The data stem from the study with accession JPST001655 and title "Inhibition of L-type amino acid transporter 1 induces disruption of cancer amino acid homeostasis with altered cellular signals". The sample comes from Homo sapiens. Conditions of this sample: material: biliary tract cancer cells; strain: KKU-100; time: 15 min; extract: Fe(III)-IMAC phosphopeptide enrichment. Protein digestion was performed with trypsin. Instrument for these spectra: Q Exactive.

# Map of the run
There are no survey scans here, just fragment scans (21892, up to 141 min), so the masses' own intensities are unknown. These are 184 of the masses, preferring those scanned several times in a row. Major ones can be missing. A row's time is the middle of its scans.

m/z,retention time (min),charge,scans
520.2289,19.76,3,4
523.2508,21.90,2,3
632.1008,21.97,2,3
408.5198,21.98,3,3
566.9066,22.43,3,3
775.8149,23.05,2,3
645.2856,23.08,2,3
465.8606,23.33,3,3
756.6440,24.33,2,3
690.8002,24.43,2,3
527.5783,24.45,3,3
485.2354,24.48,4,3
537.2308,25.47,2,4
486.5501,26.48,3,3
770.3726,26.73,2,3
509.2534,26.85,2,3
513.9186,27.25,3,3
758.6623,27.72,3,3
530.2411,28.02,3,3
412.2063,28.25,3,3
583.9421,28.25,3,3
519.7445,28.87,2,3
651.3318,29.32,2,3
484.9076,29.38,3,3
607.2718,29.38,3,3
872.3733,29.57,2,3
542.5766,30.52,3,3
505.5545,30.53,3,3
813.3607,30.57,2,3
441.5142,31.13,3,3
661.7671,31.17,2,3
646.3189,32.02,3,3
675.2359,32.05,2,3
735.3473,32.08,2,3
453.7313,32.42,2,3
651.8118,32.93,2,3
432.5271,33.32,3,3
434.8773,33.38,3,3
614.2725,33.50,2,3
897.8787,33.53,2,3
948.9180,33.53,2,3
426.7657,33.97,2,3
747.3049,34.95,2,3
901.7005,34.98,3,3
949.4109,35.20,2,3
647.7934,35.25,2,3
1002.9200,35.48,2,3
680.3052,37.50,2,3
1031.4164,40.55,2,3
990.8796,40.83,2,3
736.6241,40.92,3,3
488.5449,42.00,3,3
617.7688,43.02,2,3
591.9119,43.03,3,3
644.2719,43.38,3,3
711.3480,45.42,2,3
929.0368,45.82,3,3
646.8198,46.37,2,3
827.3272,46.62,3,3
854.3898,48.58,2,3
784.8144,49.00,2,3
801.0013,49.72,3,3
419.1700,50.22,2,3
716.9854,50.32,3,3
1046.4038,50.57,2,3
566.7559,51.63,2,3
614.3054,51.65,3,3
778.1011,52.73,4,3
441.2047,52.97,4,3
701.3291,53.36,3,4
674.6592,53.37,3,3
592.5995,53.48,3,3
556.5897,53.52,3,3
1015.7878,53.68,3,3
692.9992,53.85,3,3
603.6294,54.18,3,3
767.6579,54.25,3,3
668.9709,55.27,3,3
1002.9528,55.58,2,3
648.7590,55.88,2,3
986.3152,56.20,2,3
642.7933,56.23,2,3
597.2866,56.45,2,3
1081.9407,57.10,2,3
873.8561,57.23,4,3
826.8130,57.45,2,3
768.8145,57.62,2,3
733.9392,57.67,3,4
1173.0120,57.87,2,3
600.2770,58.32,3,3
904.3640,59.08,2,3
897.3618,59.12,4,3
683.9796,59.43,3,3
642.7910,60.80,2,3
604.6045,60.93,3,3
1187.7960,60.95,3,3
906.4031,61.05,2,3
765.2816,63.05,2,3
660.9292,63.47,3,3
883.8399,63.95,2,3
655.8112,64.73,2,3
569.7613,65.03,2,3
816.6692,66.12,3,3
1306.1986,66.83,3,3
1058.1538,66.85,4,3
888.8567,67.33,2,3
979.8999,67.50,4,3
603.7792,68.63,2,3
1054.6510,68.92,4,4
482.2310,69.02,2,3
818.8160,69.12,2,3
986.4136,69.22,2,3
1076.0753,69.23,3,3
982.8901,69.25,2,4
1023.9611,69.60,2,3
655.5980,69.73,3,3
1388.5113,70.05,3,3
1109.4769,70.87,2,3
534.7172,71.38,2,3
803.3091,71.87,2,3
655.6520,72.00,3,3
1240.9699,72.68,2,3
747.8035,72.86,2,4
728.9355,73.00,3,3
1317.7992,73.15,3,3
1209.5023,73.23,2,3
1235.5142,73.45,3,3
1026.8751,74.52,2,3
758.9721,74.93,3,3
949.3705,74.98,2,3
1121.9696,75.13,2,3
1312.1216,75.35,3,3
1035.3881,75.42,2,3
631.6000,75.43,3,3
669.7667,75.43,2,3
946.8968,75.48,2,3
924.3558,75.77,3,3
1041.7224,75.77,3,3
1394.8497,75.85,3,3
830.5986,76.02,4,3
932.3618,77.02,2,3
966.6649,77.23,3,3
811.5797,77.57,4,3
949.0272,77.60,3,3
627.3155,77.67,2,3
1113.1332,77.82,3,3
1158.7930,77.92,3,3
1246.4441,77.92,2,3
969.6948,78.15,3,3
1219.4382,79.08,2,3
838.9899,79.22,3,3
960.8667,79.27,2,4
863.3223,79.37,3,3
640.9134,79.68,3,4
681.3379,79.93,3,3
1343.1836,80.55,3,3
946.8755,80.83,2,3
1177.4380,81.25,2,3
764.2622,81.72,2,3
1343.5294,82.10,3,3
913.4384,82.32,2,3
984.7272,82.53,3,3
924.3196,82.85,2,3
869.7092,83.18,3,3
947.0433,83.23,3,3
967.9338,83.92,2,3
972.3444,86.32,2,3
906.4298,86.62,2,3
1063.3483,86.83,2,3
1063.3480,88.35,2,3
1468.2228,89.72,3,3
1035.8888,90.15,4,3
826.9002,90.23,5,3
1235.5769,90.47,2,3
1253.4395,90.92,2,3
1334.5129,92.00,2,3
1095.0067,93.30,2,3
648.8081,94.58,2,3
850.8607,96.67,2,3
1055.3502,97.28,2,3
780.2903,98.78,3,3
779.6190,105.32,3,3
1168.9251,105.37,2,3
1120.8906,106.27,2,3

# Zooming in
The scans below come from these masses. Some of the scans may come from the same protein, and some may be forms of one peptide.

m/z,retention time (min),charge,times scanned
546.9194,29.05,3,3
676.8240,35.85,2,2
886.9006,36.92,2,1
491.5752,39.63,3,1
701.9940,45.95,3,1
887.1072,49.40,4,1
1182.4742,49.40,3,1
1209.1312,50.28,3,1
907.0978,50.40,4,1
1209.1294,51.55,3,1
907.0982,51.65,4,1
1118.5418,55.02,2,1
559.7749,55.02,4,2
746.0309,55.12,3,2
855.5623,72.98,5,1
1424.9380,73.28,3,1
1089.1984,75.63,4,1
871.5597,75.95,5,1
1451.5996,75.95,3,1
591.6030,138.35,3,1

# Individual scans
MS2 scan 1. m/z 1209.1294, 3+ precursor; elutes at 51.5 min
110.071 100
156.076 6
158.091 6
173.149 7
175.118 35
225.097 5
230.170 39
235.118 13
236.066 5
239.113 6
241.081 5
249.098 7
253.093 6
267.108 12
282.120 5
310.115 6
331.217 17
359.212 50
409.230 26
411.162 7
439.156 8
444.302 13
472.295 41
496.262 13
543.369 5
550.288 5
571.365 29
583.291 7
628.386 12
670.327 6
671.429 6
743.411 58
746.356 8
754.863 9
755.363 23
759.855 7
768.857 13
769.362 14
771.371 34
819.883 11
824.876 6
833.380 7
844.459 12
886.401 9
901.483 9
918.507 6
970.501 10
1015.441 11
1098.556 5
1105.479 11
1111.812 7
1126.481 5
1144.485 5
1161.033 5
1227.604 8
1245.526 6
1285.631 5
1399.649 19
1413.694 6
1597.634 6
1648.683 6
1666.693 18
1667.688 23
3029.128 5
Sequence: (+229.16)-ELVGDTGS(+79.97)QEGDHEPS(+79.97)GS(+79.97)ETEEDTSSSPHR (0.85); another sequence or form (0.15)
Labelled peaks:
110.071 imm(H)
743.411 b(5)
359.212 b(1)
472.295 b(2)
230.170 intact tag
175.118 y(1)
771.371 y(7)
571.365 b(3)
409.230 y(3)
1399.649 b(12)-H3PO4
331.217 a(1)
769.362 b(13)-H3PO4²⁺ M+1
235.118 int. PH
768.857 b(13)-H3PO4²⁺
444.302 a(2)
496.262 y(4)
267.108 int. HE
844.459 b(6)
628.386 b(4)
1015.441 y(9)
970.501 b(8)-H3PO4
886.401 y(8)
901.483 b(7)
439.156 int. EGDH
1227.604 b(10)-H3PO4
833.380 b(14)-H3PO4²⁺
583.291 y(5)
249.098 int. HE-H2O
670.327 y(6)
253.093 int. DH
239.113 int. HE-CO
1245.526 y(11)
158.091 y(1)-NH3
310.115 int. GDH
225.097 int. DH-CO
543.369 a(3)
1144.485 y(10)
1098.556 b(9)-H3PO4
1126.481 y(10)-H2O

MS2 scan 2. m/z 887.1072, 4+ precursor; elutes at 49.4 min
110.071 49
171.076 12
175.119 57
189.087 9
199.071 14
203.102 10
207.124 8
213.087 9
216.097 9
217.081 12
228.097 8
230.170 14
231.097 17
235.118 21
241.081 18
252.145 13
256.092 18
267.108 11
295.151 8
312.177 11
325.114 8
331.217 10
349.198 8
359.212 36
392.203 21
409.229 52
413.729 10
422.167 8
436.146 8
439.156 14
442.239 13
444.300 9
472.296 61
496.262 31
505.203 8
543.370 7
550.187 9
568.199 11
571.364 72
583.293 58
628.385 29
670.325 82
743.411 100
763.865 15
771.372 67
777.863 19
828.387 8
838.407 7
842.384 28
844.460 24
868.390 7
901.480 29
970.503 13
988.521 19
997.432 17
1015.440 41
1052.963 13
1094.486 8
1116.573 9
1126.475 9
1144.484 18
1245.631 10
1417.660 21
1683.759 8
Against scan 1, this peptide measures about 79.97 Da lighter. Shared peaks include that scan's y(1), y(3), y(4), y(5), y(6), y(7), y(9) and y(10).
Sequence: (+229.16)-ELVGDTGSQEGDHEPS(+79.97)GS(+79.97)ETEEDTSSSPHR (0.75); (+229.16)-ELVGDTGSQEGDHEPSGS(+79.97)ET(+79.97)EEDTSSSPHR (0.15); (+229.16)-ELVGDTGSQEGDHEPS(+79.97)GSET(+79.97)EEDTSSSPHR (0.10)
Same sequence; the site is what is uncertain.
Labelled peaks (top candidate):
743.411 b(5)
670.325 y(6)
571.364 b(3)
771.372 y(7)
472.296 b(2)
583.293 y(5)
175.119 y(1)
409.229 y(3)
110.071 imm(H)
1015.440 y(9)
359.212 b(1)
496.262 y(4)
628.385 b(4)
901.480 b(7)
842.384 b(14)²⁺
844.460 b(6)
392.203 y(3)-NH3
235.118 int. PH
1417.660 b(12)
988.521 b(8)
777.863 b(13)²⁺
1144.484 y(10)
997.432 y(9)-H2O
231.097 int. ET
199.071 int. DT-H2O
439.156 int. EGDH
230.170 intact tag
970.503 b(8)-H2O
171.076 int. TS-H2O
217.081 int. DT
267.108 int. HE
312.177 y(2)
203.102 int. ET-CO
331.217 a(1)
1126.475 y(10)-H2O
444.300 a(2)
213.087 int. ET-H2O
189.087 int. TS
216.097 int. SQ
1116.573 b(9)
207.124 int. PH-CO
1683.759 b(14)
295.151 y(2)-NH3
543.370 a(3)
868.390 y(8)-H2O

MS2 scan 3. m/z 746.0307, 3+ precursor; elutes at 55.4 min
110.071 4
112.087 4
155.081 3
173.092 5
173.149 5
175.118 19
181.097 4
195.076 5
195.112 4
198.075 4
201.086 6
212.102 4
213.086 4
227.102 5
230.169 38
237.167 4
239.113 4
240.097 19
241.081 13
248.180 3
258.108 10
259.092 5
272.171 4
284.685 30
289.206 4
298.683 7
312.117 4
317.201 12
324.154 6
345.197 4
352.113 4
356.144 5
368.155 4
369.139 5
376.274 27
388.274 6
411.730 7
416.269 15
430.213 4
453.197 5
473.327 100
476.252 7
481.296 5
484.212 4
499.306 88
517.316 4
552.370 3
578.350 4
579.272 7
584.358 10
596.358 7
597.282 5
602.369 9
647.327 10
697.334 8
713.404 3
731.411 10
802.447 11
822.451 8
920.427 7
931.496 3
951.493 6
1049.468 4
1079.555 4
Sequence: (+229.16)-SVT(+79.97)PPEEQQEAEEPK(+229.16) (0.99)
Labelled peaks:
473.327 y(2)
499.306 b(3)-H3PO4
230.169 intact tag
376.274 y(1)
240.097 int. EQ-H2O
416.269 b(2)
241.081 int. EE-H2O
317.201 b(1)
802.447 y(5)
731.411 y(4)
584.358 y(3)-H2O
258.108 int. EQ
602.369 y(3)
822.451 b(6)-H3PO4
596.358 b(4)-H3PO4
920.427 b(6)
579.272 b(3)-H2O
388.274 a(2)
201.086 int. EA
951.493 b(7)-H3PO4
324.154 int. PPE
227.102 int. PE
173.092 int. EA-CO
597.282 b(3)
356.144 int. PEE
453.197 int. PPEE
259.092 int. EE
237.167 y(2)²⁺
195.112 int. PP
1049.468 b(7)
1079.555 b(8)-H3PO4
289.206 a(1)
931.496 y(6)
713.404 y(4)-H2O

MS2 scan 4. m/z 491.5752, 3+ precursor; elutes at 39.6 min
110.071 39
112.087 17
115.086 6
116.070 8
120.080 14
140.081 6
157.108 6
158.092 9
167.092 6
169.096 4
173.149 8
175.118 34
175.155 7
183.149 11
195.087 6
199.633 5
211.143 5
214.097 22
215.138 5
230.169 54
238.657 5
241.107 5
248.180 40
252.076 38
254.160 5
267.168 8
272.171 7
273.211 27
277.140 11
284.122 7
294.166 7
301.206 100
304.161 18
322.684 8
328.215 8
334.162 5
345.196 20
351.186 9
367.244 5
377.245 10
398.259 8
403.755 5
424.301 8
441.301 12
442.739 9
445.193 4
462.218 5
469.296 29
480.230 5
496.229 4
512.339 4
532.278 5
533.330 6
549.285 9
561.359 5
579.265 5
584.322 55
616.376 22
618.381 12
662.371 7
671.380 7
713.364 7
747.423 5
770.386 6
Sequence: (+229.16)-APADEGHRPLT(+79.97) (0.99)
Labelled peaks:
301.206 b(1)
584.322 b(4)
230.169 intact tag
110.071 imm(H)
469.296 b(3)
273.211 a(1)
112.087 imm(R-NH3)
441.301 a(3)
351.186 int. GHR
398.259 b(2)
662.371 y(6)-H3PO4
713.364 b(5)
284.122 int. PAD
770.386 b(6)
215.138 y(2)-H3PO4
367.244 int. RPL
480.230 int. EGHR
532.278 b(8)²⁺

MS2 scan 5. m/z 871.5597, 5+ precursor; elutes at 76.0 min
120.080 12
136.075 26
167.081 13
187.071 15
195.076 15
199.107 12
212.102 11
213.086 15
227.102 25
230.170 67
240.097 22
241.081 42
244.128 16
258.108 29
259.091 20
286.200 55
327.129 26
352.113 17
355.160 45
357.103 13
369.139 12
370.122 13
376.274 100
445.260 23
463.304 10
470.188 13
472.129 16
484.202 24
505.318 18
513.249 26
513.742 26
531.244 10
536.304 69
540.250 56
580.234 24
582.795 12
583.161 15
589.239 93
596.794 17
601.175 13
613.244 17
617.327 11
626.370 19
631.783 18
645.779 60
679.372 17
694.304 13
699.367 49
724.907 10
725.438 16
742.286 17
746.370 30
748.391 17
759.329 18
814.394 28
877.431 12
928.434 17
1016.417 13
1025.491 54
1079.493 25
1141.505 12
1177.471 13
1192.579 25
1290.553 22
Sequence: (+229.16)-GSAPHS(+79.97)ESDLPEQEEEILGS(+79.97)DDDEQEDPNDYC(+57.02)K(+229.16) picked at isotope +1 (0.75); (+229.16)-GSAPHSES(+79.97)DLPEQEEEILGS(+79.97)DDDEQEDPNDYC(+57.02)K(+229.16) picked at isotope +1 (0.15)
Same sequence; the site is what is uncertain.
Labelled peaks (top candidate):
376.274 y(1)
589.239 b(9)²⁺
536.304 y(2)
230.170 intact tag
645.779 b(10)²⁺
540.250 b(9)-H3PO4²⁺
1025.491 y(6)
699.367 y(3)
355.160 int. PEQ
241.081 int. EE-H2O
258.108 int. EQ
814.394 y(4)
513.249 y(6)²⁺
327.129 int. DPN
136.075 imm(Y)
227.102 int. PE
1192.579 b(10)-H3PO4
1079.493 b(9)-H3PO4
484.202 int. PEQE
580.234 b(9)-H2O²⁺
445.260 b(3)
1290.553 b(10)
240.097 int. EQ-H2O
259.091 int. EE
679.372 b(5)
748.391 b(6)-H3PO4
613.244 int. PEQEE
596.794 b(10)-H3PO4²⁺
928.434 y(5)
742.286 int. PEQEEE
213.086 int. DP
1016.417 b(16)²⁺
694.304 b(11)²⁺
470.188 int. QEDP
1177.471 b(9)
199.107 int. PE-CO
877.431 b(7)-H3PO4
212.102 int. PN

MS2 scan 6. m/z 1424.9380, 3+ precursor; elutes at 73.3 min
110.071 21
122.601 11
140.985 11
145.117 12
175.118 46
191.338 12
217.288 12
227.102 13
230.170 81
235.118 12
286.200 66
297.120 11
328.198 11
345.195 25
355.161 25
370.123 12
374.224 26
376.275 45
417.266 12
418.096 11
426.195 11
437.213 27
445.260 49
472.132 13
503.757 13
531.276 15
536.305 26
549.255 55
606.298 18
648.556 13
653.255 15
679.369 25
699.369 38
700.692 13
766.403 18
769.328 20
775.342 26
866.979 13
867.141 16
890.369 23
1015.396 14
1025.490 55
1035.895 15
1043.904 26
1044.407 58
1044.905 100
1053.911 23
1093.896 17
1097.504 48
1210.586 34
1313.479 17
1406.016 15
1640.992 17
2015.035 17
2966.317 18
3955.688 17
Sequence: (+229.16)-GSAPHSESDLPEQEEEILGS(+79.97)DDDEQEDPNDYC(+57.02)K(+229.16) (0.90)
Labelled peaks:
230.170 intact tag
549.255 b(9)²⁺
1025.490 y(6)
445.260 b(3)
1097.504 b(9)
376.275 y(1)
699.369 y(3)
1210.586 b(10)
536.305 y(2)
374.224 b(2)
679.369 b(5)
355.161 int. PEQ
110.071 imm(H)
766.403 b(6)
653.255 int. PHSESD
417.266 a(3)

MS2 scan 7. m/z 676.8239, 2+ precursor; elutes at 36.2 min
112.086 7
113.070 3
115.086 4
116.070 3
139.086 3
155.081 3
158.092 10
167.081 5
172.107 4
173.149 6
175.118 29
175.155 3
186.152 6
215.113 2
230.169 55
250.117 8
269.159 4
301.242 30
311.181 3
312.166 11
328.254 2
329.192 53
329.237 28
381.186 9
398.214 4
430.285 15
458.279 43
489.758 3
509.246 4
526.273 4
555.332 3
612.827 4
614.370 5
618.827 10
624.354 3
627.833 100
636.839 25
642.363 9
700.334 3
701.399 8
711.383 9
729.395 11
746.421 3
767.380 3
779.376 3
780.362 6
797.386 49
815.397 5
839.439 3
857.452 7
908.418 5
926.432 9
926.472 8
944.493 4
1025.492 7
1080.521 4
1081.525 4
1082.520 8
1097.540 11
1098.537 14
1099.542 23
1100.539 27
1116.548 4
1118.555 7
Sequence: (+229.16)-VEPSSQS(+79.97)PGR (0.99)
Labelled peaks:
627.833 precursor-H3PO4²⁺
230.169 intact tag
329.192 y(3)
797.386 y(8)-H3PO4
458.279 b(2)
301.242 a(1)
175.118 y(1)
329.237 b(1)
430.285 a(2)
729.395 b(5)
312.166 y(3)-NH3
158.092 y(1)-NH3
711.383 b(5)-H2O
642.363 b(4)
926.432 y(9)-H3PO4
701.399 a(5)
926.472 b(7)-H3PO4
112.086 imm(R-NH3)
857.452 b(6)
614.370 a(4)
398.214 y(4)-H3PO4
526.273 y(5)-H3PO4
311.181 y(3)-H2O
555.332 b(3)
624.354 b(4)-H2O
155.081 int. PG
700.334 y(7)-H3PO4
839.439 b(6)-H2O
215.113 y(2)-NH3

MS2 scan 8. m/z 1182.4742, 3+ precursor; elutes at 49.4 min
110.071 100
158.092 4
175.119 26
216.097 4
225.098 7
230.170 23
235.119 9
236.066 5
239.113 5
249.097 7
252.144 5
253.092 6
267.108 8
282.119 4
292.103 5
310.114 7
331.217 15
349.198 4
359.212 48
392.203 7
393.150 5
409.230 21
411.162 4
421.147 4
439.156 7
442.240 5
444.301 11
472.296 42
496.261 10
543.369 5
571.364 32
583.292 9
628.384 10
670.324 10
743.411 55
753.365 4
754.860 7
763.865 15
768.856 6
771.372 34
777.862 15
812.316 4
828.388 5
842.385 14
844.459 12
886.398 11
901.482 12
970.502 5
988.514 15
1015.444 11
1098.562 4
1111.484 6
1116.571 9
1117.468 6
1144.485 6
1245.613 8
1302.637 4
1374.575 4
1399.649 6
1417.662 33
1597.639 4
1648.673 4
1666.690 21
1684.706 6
Against scan 1, the neutral mass is about 79.97 Da lighter. Shared peaks include scan 1's y(3), y(4), y(5), y(6), y(7), y(8), y(9) and y(10).
Sequence: (+229.16)-ELVGDTGSQEGDHEPS(+79.97)GS(+79.97)ETEEDTSSSPHR (0.85); (+229.16)-ELVGDTGSQEGDHEPSGS(+79.97)ET(+79.97)EEDTSSSPHR (0.10); (+229.16)-ELVGDTGSQEGDHEPS(+79.97)GSET(+79.97)EEDTSSSPHR (0.05)
Same sequence; the site is what is uncertain.
Labelled peaks (top candidate):
110.071 imm(H)
743.411 b(5)
359.212 b(1)
472.296 b(2)
771.372 y(7)
1417.662 b(12)
571.364 b(3)
175.119 y(1)
230.170 intact tag
409.230 y(3)
777.862 b(13)²⁺
331.217 a(1)
988.514 b(8)
842.385 b(14)²⁺
901.482 b(7)
844.459 b(6)
886.398 y(8)
444.301 a(2)
1015.444 y(9)
496.261 y(4)
670.324 y(6)
628.384 b(4)
1116.571 b(9)
235.119 int. PH
583.292 y(5)
267.108 int. HE
1245.613 b(10)
310.114 int. GDH
439.156 int. EGDH
225.098 int. DH-CO
392.203 y(3)-NH3
249.097 int. HE-H2O
1144.485 y(10)
1399.649 b(12)-H2O
253.092 int. DH
768.856 b(13)-H2O²⁺
543.369 a(3)
239.113 int. HE-CO
970.502 b(8)-H2O
158.092 y(1)-NH3
753.365 y(7)-H2O
1302.637 b(11)
1374.575 y(12)
216.097 int. SQ
1098.562 b(9)-H2O

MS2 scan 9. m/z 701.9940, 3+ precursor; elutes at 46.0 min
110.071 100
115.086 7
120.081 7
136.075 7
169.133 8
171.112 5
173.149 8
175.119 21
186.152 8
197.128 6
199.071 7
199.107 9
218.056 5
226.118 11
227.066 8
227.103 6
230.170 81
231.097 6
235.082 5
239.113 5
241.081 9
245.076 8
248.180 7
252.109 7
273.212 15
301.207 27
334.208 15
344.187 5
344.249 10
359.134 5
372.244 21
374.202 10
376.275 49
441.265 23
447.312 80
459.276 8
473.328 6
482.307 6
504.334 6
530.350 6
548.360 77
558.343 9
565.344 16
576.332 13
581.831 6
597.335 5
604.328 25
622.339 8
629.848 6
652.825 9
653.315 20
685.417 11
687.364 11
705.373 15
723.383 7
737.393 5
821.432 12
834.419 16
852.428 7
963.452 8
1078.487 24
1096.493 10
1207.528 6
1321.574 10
Sequence: (+229.16)-AASYT(+79.97)EEDENHTAK(+229.16) (0.95)
Labelled peaks:
110.071 imm(H)
230.170 intact tag
447.312 y(2)
548.360 y(3)
376.275 y(1)
301.207 b(1)
604.328 b(4)-H2O
1078.487 b(8)-H3PO4
441.265 b(3)-H2O
372.244 b(2)
834.419 b(6)-H3PO4
273.212 a(1)
334.208 y(4)-H2O²⁺
705.373 b(5)-H3PO4
685.417 y(4)
344.249 a(2)
1321.574 b(10)-H3PO4
459.276 b(3)
622.339 b(4)
227.066 int. ED-H2O
245.076 int. ED
963.452 b(7)-H3PO4
136.075 imm(Y)
252.109 int. NH
1207.528 b(9)-H3PO4
530.350 y(3)-H2O
239.113 int. HT

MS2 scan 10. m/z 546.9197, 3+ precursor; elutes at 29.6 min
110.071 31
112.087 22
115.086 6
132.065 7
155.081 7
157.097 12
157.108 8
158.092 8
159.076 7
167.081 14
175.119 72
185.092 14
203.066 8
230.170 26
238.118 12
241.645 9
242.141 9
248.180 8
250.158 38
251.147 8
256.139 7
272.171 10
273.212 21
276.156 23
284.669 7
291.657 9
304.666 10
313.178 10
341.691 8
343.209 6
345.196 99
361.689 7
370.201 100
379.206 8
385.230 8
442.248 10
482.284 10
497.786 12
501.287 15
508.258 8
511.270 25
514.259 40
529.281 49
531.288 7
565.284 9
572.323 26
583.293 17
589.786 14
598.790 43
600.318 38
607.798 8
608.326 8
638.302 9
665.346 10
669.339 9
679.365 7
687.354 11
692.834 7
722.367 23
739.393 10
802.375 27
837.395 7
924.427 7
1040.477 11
Sequence: (+229.16)-DPSASN(+0.98)GGGS(+79.97)PARR (0.90)
Labelled peaks:
370.201 y(8)-H3PO4²⁺
345.196 b(1)
175.119 y(1)
529.281 b(3)
598.790 y(13)-H3PO4²⁺
514.259 precursor-H3PO4³⁺
600.318 b(4)
250.158 y(4)²⁺
802.375 b(6)
572.323 a(4)
230.170 intact tag
511.270 b(3)-H2O
112.087 imm(R-NH3)
501.287 a(3)
167.081 int. PS-H2O
185.092 int. PS
157.097 int. PS-CO
687.354 b(5)
482.284 y(4)-NH3
442.248 b(2)
739.393 y(8)-H3PO4
313.178 y(6)-H3PO4²⁺
241.645 y(4)-NH3²⁺
669.339 b(5)-H2O
385.230 y(3)-NH3
158.092 y(1)-NH3
341.691 y(7)-H3PO4²⁺
157.108 y(1)-H2O
203.066 int. SN(+0.98)
284.669 y(5)-H3PO4²⁺
159.076 int. SA

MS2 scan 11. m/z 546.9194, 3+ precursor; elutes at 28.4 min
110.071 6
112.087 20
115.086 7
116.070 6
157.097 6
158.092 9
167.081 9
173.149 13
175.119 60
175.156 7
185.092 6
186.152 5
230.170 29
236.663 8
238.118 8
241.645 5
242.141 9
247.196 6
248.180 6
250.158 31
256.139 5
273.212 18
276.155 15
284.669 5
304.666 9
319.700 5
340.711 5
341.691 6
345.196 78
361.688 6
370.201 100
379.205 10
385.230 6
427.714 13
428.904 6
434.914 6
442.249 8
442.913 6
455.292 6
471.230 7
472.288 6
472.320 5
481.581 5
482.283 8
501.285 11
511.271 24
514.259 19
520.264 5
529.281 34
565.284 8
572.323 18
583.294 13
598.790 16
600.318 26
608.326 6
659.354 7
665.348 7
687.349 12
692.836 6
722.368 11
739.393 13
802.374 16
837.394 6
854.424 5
The same precursor as scan 10. A modification may sit on another residue here, which would move the fragments between the two sites. Shared peaks include that scan's b(1), b(2), b(3), b(4), y(1) and y(4)²⁺.
Sequence: (+229.16)-DPSAS(+79.97)N(+0.98)GGGSPARR (0.55); (+229.16)-DPSASNGGGS(+79.97)PARR picked at isotope +1 (0.10); another sequence or form (0.35)
Labelled peaks (top candidate):
370.201 y(8)-H2O²⁺
345.196 b(1)
175.119 y(1)
529.281 b(3)
250.158 y(4)²⁺
230.170 intact tag
600.318 b(4)
511.271 b(3)-H2O
112.087 imm(R-NH3)
514.259 precursor-H3PO4³⁺
572.323 a(4)
598.790 y(13)-H3PO4²⁺
427.714 y(9)-H2O²⁺
739.393 y(8)-H2O
501.285 a(3)
379.205 y(8)²⁺
167.081 int. PS-H2O
158.092 y(1)-NH3
442.249 b(2)
482.283 y(4)-NH3
471.230 y(10)-H3PO4²⁺
385.230 y(3)-NH3
185.092 int. PS
157.097 int. PS-CO
341.691 y(7)-H2O²⁺
241.645 y(4)-NH3²⁺
284.669 y(5)-H2O²⁺
854.424 y(9)-H2O

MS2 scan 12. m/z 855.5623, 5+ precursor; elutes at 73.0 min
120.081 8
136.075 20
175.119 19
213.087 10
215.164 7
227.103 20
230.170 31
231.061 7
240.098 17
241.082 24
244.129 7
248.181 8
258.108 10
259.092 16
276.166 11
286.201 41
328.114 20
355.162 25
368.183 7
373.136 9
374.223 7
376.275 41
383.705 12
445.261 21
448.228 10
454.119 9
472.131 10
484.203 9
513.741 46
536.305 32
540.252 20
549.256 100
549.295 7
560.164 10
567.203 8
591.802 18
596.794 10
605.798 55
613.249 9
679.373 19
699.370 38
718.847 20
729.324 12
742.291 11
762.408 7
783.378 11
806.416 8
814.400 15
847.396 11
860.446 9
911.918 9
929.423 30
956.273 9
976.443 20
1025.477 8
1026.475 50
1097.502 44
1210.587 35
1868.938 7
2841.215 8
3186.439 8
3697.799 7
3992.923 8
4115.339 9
Relative to scan 6, this peptide measures about 0.98 Da heavier. Shared peaks include that scan's b(3), b(5), b(9), b(9)²⁺, b(10), y(1), y(2) and y(3). Shifted by that mass: that scan's y(6) to 1026.475.
Sequence: (+229.16)-GSAPHSESDLPEQEEEILGS(+79.97)DDDEQEDPN(+0.98)DYC(+57.02)K(+229.16) (0.90)
Labelled peaks:
549.256 b(9)²⁺
605.798 b(10)²⁺
1026.475 y(6)
513.741 y(6)²⁺
1097.502 b(9)
376.275 y(1)
699.370 y(3)
1210.587 b(10)
536.305 y(2)
230.170 intact tag
929.423 y(5)
355.162 int. PEQ
241.082 int. EE-H2O
445.261 b(3)
136.075 imm(Y)
540.252 b(9)-H2O²⁺
976.443 b(16)²⁺
328.114 int. DPN(+0.98)
227.103 int. PE
718.847 b(12)²⁺
679.373 b(5)
240.098 int. EQ-H2O
259.092 int. EE
814.400 y(4)
383.705 b(6)²⁺
742.291 int. PEQEEE
847.396 b(14)²⁺
448.228 b(7)²⁺
213.087 int. DP
258.108 int. EQ
596.794 b(10)-H2O²⁺
373.136 int. DEQ
911.918 b(15)²⁺
484.203 int. PEQE
613.249 int. PEQEE
231.061 int. DD
374.223 b(2)

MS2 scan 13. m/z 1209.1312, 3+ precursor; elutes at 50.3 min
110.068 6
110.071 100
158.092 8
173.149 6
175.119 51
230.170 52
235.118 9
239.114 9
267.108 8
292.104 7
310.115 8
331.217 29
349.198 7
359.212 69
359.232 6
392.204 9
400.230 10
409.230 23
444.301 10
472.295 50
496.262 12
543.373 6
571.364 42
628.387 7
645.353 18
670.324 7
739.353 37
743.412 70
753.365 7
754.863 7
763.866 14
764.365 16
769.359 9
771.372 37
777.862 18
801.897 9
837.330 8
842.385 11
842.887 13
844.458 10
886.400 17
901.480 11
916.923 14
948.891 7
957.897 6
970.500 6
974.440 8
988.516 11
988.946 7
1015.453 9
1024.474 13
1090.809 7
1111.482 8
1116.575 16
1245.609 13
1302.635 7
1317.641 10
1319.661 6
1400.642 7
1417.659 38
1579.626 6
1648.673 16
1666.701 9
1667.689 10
The same precursor as scan 1. A modification may sit on another residue here, which would move the fragments between the two sites. Shared peaks include scan 1's b(6), b(7), y(1), y(3), y(4), y(6), y(7) and y(8).
Sequence: (+229.16)-ELVGDTGSQEGDHEPS(+79.97)GS(+79.97)ET(+79.97)EEDTSSSPHR (0.90)
Labelled peaks:
110.071 imm(H)
743.412 b(5)
359.212 b(1)
230.170 intact tag
175.119 y(1)
472.295 b(2)
571.364 b(3)
1417.659 b(12)
771.372 y(7)
331.217 a(1)
409.230 y(3)
777.862 b(13)²⁺
886.400 y(8)
1116.575 b(9)
1245.609 b(10)
842.887 b(14)²⁺ M+1
496.262 y(4)
842.385 b(14)²⁺
901.480 b(7)
988.516 b(8)
844.458 b(6)
444.301 a(2)
392.204 y(3)-NH3
239.114 int. HE-CO
235.118 int. PH
158.092 y(1)-NH3
267.108 int. HE
310.115 int. GDH
670.324 y(6)
753.365 y(7)-H2O
1400.642 b(12)-NH3
628.387 b(4)
1302.635 b(11)
970.500 b(8)-H2O
543.373 a(3)

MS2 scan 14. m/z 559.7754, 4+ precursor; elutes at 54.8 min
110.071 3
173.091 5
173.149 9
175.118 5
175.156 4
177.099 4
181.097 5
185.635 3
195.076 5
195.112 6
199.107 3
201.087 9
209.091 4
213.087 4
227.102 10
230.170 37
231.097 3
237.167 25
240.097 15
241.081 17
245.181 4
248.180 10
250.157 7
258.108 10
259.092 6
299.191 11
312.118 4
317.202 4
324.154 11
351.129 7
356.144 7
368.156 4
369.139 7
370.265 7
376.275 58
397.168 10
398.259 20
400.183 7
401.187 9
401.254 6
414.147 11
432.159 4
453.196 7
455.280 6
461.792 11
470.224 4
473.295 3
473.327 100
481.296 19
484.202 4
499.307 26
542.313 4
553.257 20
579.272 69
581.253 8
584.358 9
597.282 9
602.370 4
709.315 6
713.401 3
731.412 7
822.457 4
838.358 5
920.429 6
Same neutral mass as scan 3, in a different charge state. A modification may sit on another residue here, which would move the fragments between the two sites. Shared peaks include that scan's b(3), b(6), y(1), y(2), y(2)²⁺, y(3) and y(4).
Sequence: (+229.16)-S(+79.97)VTPPEEQQEAEEPK(+229.16) (0.90); (+229.16)-SVT(+79.97)PPEEQQEAEEPK(+229.16) (0.05)
Same sequence; the site is what is uncertain.
Labelled peaks (top candidate):
473.327 y(2)
579.272 b(3)-H2O
376.275 y(1)
230.170 intact tag
499.307 b(3)-H3PO4
237.167 y(2)²⁺
398.259 b(2)-H3PO4
241.081 int. EE-H2O
240.097 int. EQ-H2O
324.154 int. PPE
227.102 int. PE
397.168 b(1)
258.108 int. EQ
201.087 int. EA
597.282 b(3)
584.358 y(3)-H2O
581.253 int. PPEEQ
731.412 y(4)
453.196 int. PPEE
356.144 int. PEE
920.429 b(6)
259.092 int. EE
195.112 int. PP
709.315 int. PPEEQQ
173.091 int. EA-CO
181.097 int. TP-H2O
602.370 y(3)
484.202 int. PEEQ
822.457 b(6)-H3PO4
209.091 int. PE-H2O
199.107 int. TP
713.401 y(4)-H2O
231.097 int. EE-CO

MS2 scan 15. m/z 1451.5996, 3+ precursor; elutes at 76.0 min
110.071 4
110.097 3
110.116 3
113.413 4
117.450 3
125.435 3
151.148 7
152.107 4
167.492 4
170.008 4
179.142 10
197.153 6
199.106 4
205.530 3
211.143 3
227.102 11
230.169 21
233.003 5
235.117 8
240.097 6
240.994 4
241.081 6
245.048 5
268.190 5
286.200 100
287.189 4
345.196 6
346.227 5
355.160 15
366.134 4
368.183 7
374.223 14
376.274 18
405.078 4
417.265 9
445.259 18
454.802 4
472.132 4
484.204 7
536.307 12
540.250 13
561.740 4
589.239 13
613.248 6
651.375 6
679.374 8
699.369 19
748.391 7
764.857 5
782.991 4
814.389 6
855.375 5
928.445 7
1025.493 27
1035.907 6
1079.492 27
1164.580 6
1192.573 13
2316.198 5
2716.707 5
Compared with scan 6, this peptide measures about 79.98 Da heavier. The peaks in common include scan 6's b(2), b(3), b(5), y(1), y(2), y(3) and y(6). Shifted by that mass, divided by the ion's charge: scan 6's b(9)²⁺ to 589.239.
Sequence: (+229.16)-GSAPHS(+79.97)ESDLPEQEEEILGS(+79.97)DDDEQEDPNDYC(+57.02)K(+229.16) (0.65); (+229.16)-GSAPHSES(+79.97)DLPEQEEEILGS(+79.97)DDDEQEDPNDYC(+57.02)K(+229.16) (0.20)
Same sequence; the site is what is uncertain.
Labelled peaks (top candidate):
1079.492 b(9)-H3PO4
1025.493 y(6)
230.169 intact tag
699.369 y(3)
445.259 b(3)
376.274 y(1)
355.160 int. PEQ
374.223 b(2)
589.239 b(9)²⁺
1192.573 b(10)-H3PO4
540.250 b(9)-H3PO4²⁺
536.307 y(2)
417.265 a(3)
679.374 b(5)
484.204 int. PEQE
928.445 y(5)
748.391 b(6)-H3PO4
814.389 y(4)
613.248 int. PEQEE
651.375 a(5)
346.227 a(2)
287.189 b(1)
110.071 imm(H)

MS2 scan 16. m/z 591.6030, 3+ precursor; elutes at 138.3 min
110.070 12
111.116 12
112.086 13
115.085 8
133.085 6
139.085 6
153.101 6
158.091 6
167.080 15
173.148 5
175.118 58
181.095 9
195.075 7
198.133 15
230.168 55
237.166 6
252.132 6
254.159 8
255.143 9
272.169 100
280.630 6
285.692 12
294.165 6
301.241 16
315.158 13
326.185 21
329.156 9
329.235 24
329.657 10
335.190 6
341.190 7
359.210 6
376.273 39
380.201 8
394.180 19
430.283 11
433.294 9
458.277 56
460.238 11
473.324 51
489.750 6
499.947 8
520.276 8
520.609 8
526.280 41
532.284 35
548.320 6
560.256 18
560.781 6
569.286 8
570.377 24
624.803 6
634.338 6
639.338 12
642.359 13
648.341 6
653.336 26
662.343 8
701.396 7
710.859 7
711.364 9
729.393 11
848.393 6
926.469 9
Compared with scan 7, the neutral mass is about 420.15 Da heavier. Recurring here: scan 7's b(1), b(2), b(4), b(5) and y(1).
Sequence: (+229.16)-VEPSSQS(+79.97)PGRS(+79.97)PR (0.95)
Labelled peaks:
272.169 y(2)
175.118 y(1)
458.277 b(2)
230.168 intact tag
329.235 b(1)
326.185 y(6)-H3PO4²⁺
301.241 a(1)
642.359 b(4)
112.086 imm(R-NH3)
729.393 b(5)
430.283 a(2)
255.143 y(2)-NH3
926.469 b(7)-H3PO4
254.159 y(2)-H2O
341.190 y(3)-H3PO4
701.396 a(5)
158.091 y(1)-NH3

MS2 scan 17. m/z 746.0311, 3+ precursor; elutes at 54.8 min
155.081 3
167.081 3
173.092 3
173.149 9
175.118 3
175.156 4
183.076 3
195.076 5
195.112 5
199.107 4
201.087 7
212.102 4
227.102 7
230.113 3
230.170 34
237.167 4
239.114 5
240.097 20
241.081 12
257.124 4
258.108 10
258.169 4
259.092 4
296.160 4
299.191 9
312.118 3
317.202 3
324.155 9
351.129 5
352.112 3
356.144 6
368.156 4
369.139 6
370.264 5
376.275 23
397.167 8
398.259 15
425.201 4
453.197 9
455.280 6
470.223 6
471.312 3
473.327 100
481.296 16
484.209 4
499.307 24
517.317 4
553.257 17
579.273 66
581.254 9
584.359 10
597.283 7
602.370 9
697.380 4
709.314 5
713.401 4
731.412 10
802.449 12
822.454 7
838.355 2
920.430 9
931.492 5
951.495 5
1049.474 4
Same neutral mass as scan 14, at another charge and at about the same time. Shared peaks include scan 14's b(1), b(3), b(6), y(1), y(2), y(2)²⁺, y(3) and y(4).
Sequence: (+229.16)-S(+79.97)VTPPEEQQEAEEPK(+229.16) (0.90); (+229.16)-SVT(+79.97)PPEEQQEAEEPK(+229.16) (0.10)
Same sequence; the site is what is uncertain.
Labelled peaks (top candidate):
473.327 y(2)
579.273 b(3)-H2O
230.170 intact tag
499.307 b(3)-H3PO4
376.275 y(1)
240.097 int. EQ-H2O
398.259 b(2)-H3PO4
241.081 int. EE-H2O
802.449 y(5)
584.359 y(3)-H2O
258.108 int. EQ
731.412 y(4)
324.155 int. PPE
453.197 int. PPEE
581.254 int. PPEEQ
602.370 y(3)
920.430 b(6)
397.167 b(1)
822.454 b(6)-H3PO4
227.102 int. PE
597.283 b(3)
201.087 int. EA
356.144 int. PEE
951.495 b(7)-H3PO4
195.112 int. PP
931.492 y(6)
709.314 int. PPEEQQ
1049.474 b(7)
713.401 y(4)-H2O
237.167 y(2)²⁺
259.092 int. EE
257.124 int. QQ
296.160 int. TPP
425.201 int. TPPE
199.107 int. TP
173.092 int. EA-CO
183.076 int. EA-H2O
230.113 int. EQ-CO

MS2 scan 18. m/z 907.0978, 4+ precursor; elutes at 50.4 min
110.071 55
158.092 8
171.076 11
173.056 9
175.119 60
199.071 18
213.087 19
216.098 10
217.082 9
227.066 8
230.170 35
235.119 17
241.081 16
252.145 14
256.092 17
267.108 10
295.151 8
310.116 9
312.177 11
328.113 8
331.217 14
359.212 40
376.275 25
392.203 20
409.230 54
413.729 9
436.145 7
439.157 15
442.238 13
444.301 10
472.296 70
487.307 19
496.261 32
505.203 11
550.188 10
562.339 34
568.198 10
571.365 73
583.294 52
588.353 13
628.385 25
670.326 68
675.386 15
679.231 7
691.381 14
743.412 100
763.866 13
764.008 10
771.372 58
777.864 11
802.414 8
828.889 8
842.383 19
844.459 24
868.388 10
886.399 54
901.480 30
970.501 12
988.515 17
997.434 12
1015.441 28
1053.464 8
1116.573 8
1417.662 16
The same neutral mass as scan 1, at another charge. A modification may sit on another residue here, which would move the fragments between the two sites. The peaks in common include scan 1's y(1), y(3), y(4), y(5), y(6), y(7), y(8) and y(9).
Sequence: (+229.16)-ELVGDTGSQEGDHEPS(+79.97)GS(+79.97)ET(+79.97)EEDTSSSPHR (0.90)
Labelled peaks:
743.412 b(5)
571.365 b(3)
472.296 b(2)
670.326 y(6)
175.119 y(1)
771.372 y(7)
110.071 imm(H)
409.230 y(3)
886.399 y(8)
583.294 y(5)
359.212 b(1)
230.170 intact tag
496.261 y(4)
901.480 b(7)
1015.441 y(9)
628.385 b(4)
844.459 b(6)
392.203 y(3)-NH3
842.383 b(14)²⁺
199.071 int. DT-H2O
235.119 int. PH
988.515 b(8)
1417.662 b(12)
439.157 int. EGDH
331.217 a(1)
997.434 y(9)-H2O
970.501 b(8)-H2O
312.177 y(2)
777.864 b(13)²⁺
267.108 int. HE
444.301 a(2)
868.388 y(8)-H2O
216.098 int. SQ
217.082 int. DT
173.056 int. GD
310.116 int. GDH
1116.573 b(9)
295.151 y(2)-NH3
158.092 y(1)-NH3

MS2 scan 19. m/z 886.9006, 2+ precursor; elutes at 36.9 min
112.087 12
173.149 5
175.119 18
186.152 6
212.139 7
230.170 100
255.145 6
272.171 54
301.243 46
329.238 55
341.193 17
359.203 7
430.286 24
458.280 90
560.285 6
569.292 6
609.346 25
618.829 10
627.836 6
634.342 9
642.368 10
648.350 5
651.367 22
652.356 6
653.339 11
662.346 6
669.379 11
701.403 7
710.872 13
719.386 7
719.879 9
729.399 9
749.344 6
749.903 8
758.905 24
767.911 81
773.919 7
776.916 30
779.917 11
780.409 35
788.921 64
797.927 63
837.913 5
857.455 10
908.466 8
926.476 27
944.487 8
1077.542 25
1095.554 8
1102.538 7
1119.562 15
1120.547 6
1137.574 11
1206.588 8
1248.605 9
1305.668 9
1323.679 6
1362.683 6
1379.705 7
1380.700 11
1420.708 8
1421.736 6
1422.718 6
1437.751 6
The same neutral mass as scan 16, in a different charge state, but 101 min earlier. Recurring here: scan 16's b(1), b(2), b(4), b(5), y(1) and y(2).
Sequence: (+229.16)-VEPSSQS(+79.97)PGRS(+79.97)PR (0.99)
Labelled peaks:
230.170 intact tag
458.280 b(2)
329.238 b(1)
272.171 y(2)
301.243 a(1)
926.476 b(7)-H3PO4
430.286 a(2)
651.367 y(6)-H3PO4
175.119 y(1)
341.193 y(3)-H3PO4
112.087 imm(R-NH3)
857.455 b(6)
618.829 b(10)-H3PO4²⁺
642.368 b(4)
729.399 b(5)
701.403 a(5)
255.145 y(2)-NH3
749.344 y(6)
837.913 precursor-H3PO4²⁺

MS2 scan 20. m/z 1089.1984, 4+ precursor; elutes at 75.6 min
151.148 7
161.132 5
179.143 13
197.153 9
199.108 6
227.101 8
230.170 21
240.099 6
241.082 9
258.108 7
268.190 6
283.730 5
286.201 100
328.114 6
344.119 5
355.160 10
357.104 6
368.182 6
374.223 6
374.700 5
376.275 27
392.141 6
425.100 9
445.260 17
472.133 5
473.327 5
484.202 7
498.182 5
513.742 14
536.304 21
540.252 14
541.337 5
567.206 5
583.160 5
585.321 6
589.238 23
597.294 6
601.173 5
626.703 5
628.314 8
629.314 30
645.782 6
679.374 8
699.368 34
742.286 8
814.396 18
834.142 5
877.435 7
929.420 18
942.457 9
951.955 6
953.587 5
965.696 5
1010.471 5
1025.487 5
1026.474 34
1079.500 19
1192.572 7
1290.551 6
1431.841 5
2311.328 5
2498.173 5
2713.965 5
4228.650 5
Compared with scan 12, the neutral mass is about 79.99 Da heavier. Shared peaks include that scan's b(5), y(1), y(2), y(3), y(4), y(5), y(6) and y(6)²⁺. Shifted by that mass, divided by the ion's charge: that scan's b(9)²⁺ to 589.238, b(10) to 1290.551, b(10)²⁺ to 645.782.
Sequence: (+229.16)-GSAPHS(+79.97)ESDLPEQEEEILGS(+79.97)DDDEQEDPN(+0.98)DYC(+57.02)K(+229.16) (0.90)
Labelled peaks:
1026.474 y(6)
699.368 y(3)
376.275 y(1)
589.238 b(9)²⁺
536.304 y(2)
230.170 intact tag
1079.500 b(9)-H3PO4
929.420 y(5)
814.396 y(4)
445.260 b(3)
540.252 b(9)-H3PO4²⁺
513.742 y(6)²⁺
355.160 int. PEQ
679.374 b(5)
227.101 int. PE
742.286 int. PEQEEE
484.202 int. PEQE
877.435 b(7)-H3PO4
1192.572 b(10)-H3PO4
258.108 int. EQ
374.223 b(2)
199.108 int. PE-CO
1290.551 b(10)
645.782 b(10)²⁺
240.099 int. EQ-H2O
328.114 int. DPN(+0.98)
374.700 b(6)-H3PO4²⁺

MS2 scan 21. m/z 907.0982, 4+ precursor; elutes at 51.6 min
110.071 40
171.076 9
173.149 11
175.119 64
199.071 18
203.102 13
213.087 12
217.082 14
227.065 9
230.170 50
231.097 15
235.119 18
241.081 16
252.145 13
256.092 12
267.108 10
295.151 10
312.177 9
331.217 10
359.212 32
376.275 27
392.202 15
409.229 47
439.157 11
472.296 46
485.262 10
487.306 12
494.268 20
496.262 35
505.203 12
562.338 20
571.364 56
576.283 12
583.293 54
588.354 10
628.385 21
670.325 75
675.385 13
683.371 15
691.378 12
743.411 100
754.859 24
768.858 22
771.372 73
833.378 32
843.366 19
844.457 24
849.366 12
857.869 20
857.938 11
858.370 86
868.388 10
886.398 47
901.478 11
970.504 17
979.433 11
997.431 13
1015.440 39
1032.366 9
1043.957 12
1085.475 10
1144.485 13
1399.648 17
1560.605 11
Sequence: (+229.16)-ELVGDTGS(+79.97)QEGDHEPSGS(+79.97)ET(+79.97)EEDTSSSPHR (0.35); (+229.16)-ELVGDTGS(+79.97)QEGDHEPS(+79.97)GS(+79.97)ETEEDTSSSPHR (0.35); (+229.16)-ELVGDTGS(+79.97)QEGDHEPS(+79.97)GSET(+79.97)EEDTSSSPHR (0.25)
Same sequence; the site is what is uncertain.
Labelled peaks (top candidate):
743.411 b(5)
670.325 y(6)
771.372 y(7)
175.119 y(1)
571.364 b(3)
583.293 y(5)
230.170 intact tag
409.229 y(3)
886.398 y(8)
472.296 b(2)
110.071 imm(H)
1015.440 y(9)
496.262 y(4)
359.212 b(1)
833.378 b(14)-H3PO4²⁺
844.457 b(6)
768.858 b(13)-H3PO4²⁺
628.385 b(4)
199.071 int. DT-H2O
235.119 int. PH
1399.648 b(12)-H3PO4
970.504 b(8)-H3PO4
392.202 y(3)-NH3
217.082 int. DT
1144.485 y(10)
997.431 y(9)-H2O
439.157 int. EGDH
901.478 b(7)
295.151 y(2)-NH3
868.388 y(8)-H2O
331.217 a(1)
267.108 int. HE
312.177 y(2)

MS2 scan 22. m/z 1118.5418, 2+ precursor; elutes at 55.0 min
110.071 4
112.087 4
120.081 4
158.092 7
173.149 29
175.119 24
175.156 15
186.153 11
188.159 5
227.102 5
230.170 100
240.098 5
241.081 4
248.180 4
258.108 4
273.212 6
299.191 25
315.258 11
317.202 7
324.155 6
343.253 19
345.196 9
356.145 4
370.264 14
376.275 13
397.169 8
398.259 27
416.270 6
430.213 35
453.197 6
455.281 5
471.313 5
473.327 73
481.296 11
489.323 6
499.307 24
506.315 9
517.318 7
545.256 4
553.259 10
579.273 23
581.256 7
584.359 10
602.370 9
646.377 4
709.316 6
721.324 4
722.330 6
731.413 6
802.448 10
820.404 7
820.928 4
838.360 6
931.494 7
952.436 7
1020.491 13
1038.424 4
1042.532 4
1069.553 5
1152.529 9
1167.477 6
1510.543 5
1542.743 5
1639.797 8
The same neutral mass as scan 3, at another charge and at about the same time. A modification may sit on another residue here, which would move the fragments between the two sites. Recurring here: that scan's y(1), y(2), y(3), y(4), y(5) and y(6).
Sequence: (+229.16)-S(+79.97)VTPPEEQQEAEEPK(+229.16) (0.75); (+229.16)-SVT(+79.97)PPEEQQEAEEPK(+229.16) (0.20)
Same sequence; the site is what is uncertain.
Labelled peaks (top candidate):
230.170 intact tag
473.327 y(2)
398.259 b(2)-H3PO4
499.307 b(3)-H3PO4
579.273 b(3)-H2O
376.275 y(1)
802.448 y(5)
584.359 y(3)-H2O
602.370 y(3)
397.169 b(1)
1639.797 y(12)
581.256 int. PPEEQ
931.494 y(6)
820.404 y(12)²⁺
709.316 int. PPEEQQ
453.197 int. PPEE
731.413 y(4)
324.155 int. PPE
1069.553 precursor-H3PO4²⁺
1542.743 y(11)
1042.532 y(7)-NH3
356.145 int. PEE

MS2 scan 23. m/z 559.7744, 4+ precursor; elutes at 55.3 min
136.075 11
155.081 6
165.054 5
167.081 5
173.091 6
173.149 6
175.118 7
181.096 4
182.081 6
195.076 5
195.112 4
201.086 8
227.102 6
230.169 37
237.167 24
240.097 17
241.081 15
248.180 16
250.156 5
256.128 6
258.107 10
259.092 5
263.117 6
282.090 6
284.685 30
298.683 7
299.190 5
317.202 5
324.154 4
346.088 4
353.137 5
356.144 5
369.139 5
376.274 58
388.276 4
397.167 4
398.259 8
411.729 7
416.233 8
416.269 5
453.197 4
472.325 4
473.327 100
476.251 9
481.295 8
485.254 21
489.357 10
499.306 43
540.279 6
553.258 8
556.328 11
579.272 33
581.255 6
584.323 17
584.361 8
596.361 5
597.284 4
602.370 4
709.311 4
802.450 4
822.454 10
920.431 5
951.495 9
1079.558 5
Same neutral mass as scan 3, in a different charge state and at about the same time. A modification may sit on another residue here, which would move the fragments between the two sites. Recurring here: scan 3's b(3), b(6), y(1), y(2), y(2)²⁺, y(3) and y(5).
Sequence: (+229.16)-S(+79.97)VTPPEEQQEAEEPK(+229.16) (0.60); (+229.16)-SVT(+79.97)PPEEQQEAEEPK(+229.16) (0.35)
Same sequence; the site is what is uncertain.
Labelled peaks (top candidate):
473.327 y(2)
376.274 y(1)
499.306 b(3)-H3PO4
230.169 intact tag
579.272 b(3)-H2O
237.167 y(2)²⁺
240.097 int. EQ-H2O
241.081 int. EE-H2O
258.107 int. EQ
822.454 b(6)-H3PO4
951.495 b(7)-H3PO4
201.086 int. EA
398.259 b(2)-H3PO4
584.361 y(3)-H2O
581.255 int. PPEEQ
227.102 int. PE
173.091 int. EA-CO
920.431 b(6)
596.361 b(4)-H3PO4
259.092 int. EE
356.144 int. PEE
1079.558 b(8)-H3PO4
324.154 int. PPE
397.167 b(1)
597.284 b(3)
709.311 int. PPEEQQ
602.370 y(3)
453.197 int. PPEE
802.450 y(5)
195.112 int. PP

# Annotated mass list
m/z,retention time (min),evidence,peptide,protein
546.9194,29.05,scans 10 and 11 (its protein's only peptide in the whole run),(+229.16)-DPSASN(+0.98)GGGS(+79.97)PARR,SORBS3 (rests on one peptide)
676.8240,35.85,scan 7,(+229.16)-VEPSSQS(+79.97)PGR,ERC1
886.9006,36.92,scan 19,(+229.16)-VEPSSQS(+79.97)PGRS(+79.97)PR,ERC1
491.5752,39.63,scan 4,(+229.16)-APADEGHRPLT(+79.97),SMIM13
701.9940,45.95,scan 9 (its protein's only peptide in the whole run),(+229.16)-AASYT(+79.97)EEDENHTAK(+229.16),DSG2 (rests on one peptide)
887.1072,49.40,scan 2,(+229.16)-ELVGDTGSQEGDHEPS(+79.97)GS(+79.97)ETEEDTSSSPHR (site uncertain),SMIM13
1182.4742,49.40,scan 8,(+229.16)-ELVGDTGSQEGDHEPS(+79.97)GS(+79.97)ETEEDTSSSPHR (site uncertain),SMIM13
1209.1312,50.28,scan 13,(+229.16)-ELVGDTGSQEGDHEPS(+79.97)GS(+79.97)ET(+79.97)EEDTSSSPHR,SMIM13
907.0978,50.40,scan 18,(+229.16)-ELVGDTGSQEGDHEPS(+79.97)GS(+79.97)ET(+79.97)EEDTSSSPHR,SMIM13
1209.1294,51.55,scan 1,(+229.16)-ELVGDTGS(+79.97)QEGDHEPS(+79.97)GS(+79.97)ETEEDTSSSPHR,SMIM13
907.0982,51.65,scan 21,(+229.16)-ELVGDTGS(+79.97)QEGDHEPSGS(+79.97)ET(+79.97)EEDTSSSPHR (site uncertain),SMIM13
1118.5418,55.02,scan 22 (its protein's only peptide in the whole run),(+229.16)-S(+79.97)VTPPEEQQEAEEPK(+229.16) (site uncertain),CDC25B (rests on one peptide)
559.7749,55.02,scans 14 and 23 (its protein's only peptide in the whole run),(+229.16)-S(+79.97)VTPPEEQQEAEEPK(+229.16) (site uncertain),CDC25B (rests on one peptide)
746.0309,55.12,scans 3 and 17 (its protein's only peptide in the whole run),(+229.16)-SVT(+79.97)PPEEQQEAEEPK(+229.16),CDC25B (rests on one peptide)
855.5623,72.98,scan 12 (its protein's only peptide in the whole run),(+229.16)-GSAPHSESDLPEQEEEILGS(+79.97)DDDEQEDPN(+0.98)DYC(+57.02)K(+229.16),SRPK1 (rests on one peptide)
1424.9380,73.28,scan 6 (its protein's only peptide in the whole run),(+229.16)-GSAPHSESDLPEQEEEILGS(+79.97)DDDEQEDPNDYC(+57.02)K(+229.16),SRPK1 (rests on one peptide)
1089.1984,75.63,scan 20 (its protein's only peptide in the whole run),(+229.16)-GSAPHS(+79.97)ESDLPEQEEEILGS(+79.97)DDDEQEDPN(+0.98)DYC(+57.02)K(+229.16),SRPK1 (rests on one peptide)
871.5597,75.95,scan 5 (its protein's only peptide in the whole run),(+229.16)-GSAPHS(+79.97)ESDLPEQEEEILGS(+79.97)DDDEQEDPNDYC(+57.02)K(+229.16) picked at isotope +1 (site uncertain),SRPK1 (rests on one peptide)
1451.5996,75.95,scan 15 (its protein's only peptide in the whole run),(+229.16)-GSAPHS(+79.97)ESDLPEQEEEILGS(+79.97)DDDEQEDPNDYC(+57.02)K(+229.16) (site uncertain),SRPK1 (rests on one peptide)
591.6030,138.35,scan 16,(+229.16)-VEPSSQS(+79.97)PGRS(+79.97)PR,ERC1

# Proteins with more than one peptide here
- Scans 1, 2, 4, 8, 13, 18 and 21: 2 peptides of Small integral membrane protein 13 (SMIM13, P0DJ93). These scans cover residues 43-72 and 81-91 of its 91 residues.
- Scans 7, 16 and 19: 2 peptides of ELKS/Rab6-interacting/CAST family member 1 (ERC1, Q8IUD2). These scans cover residues 11-23 of its 1116 residues.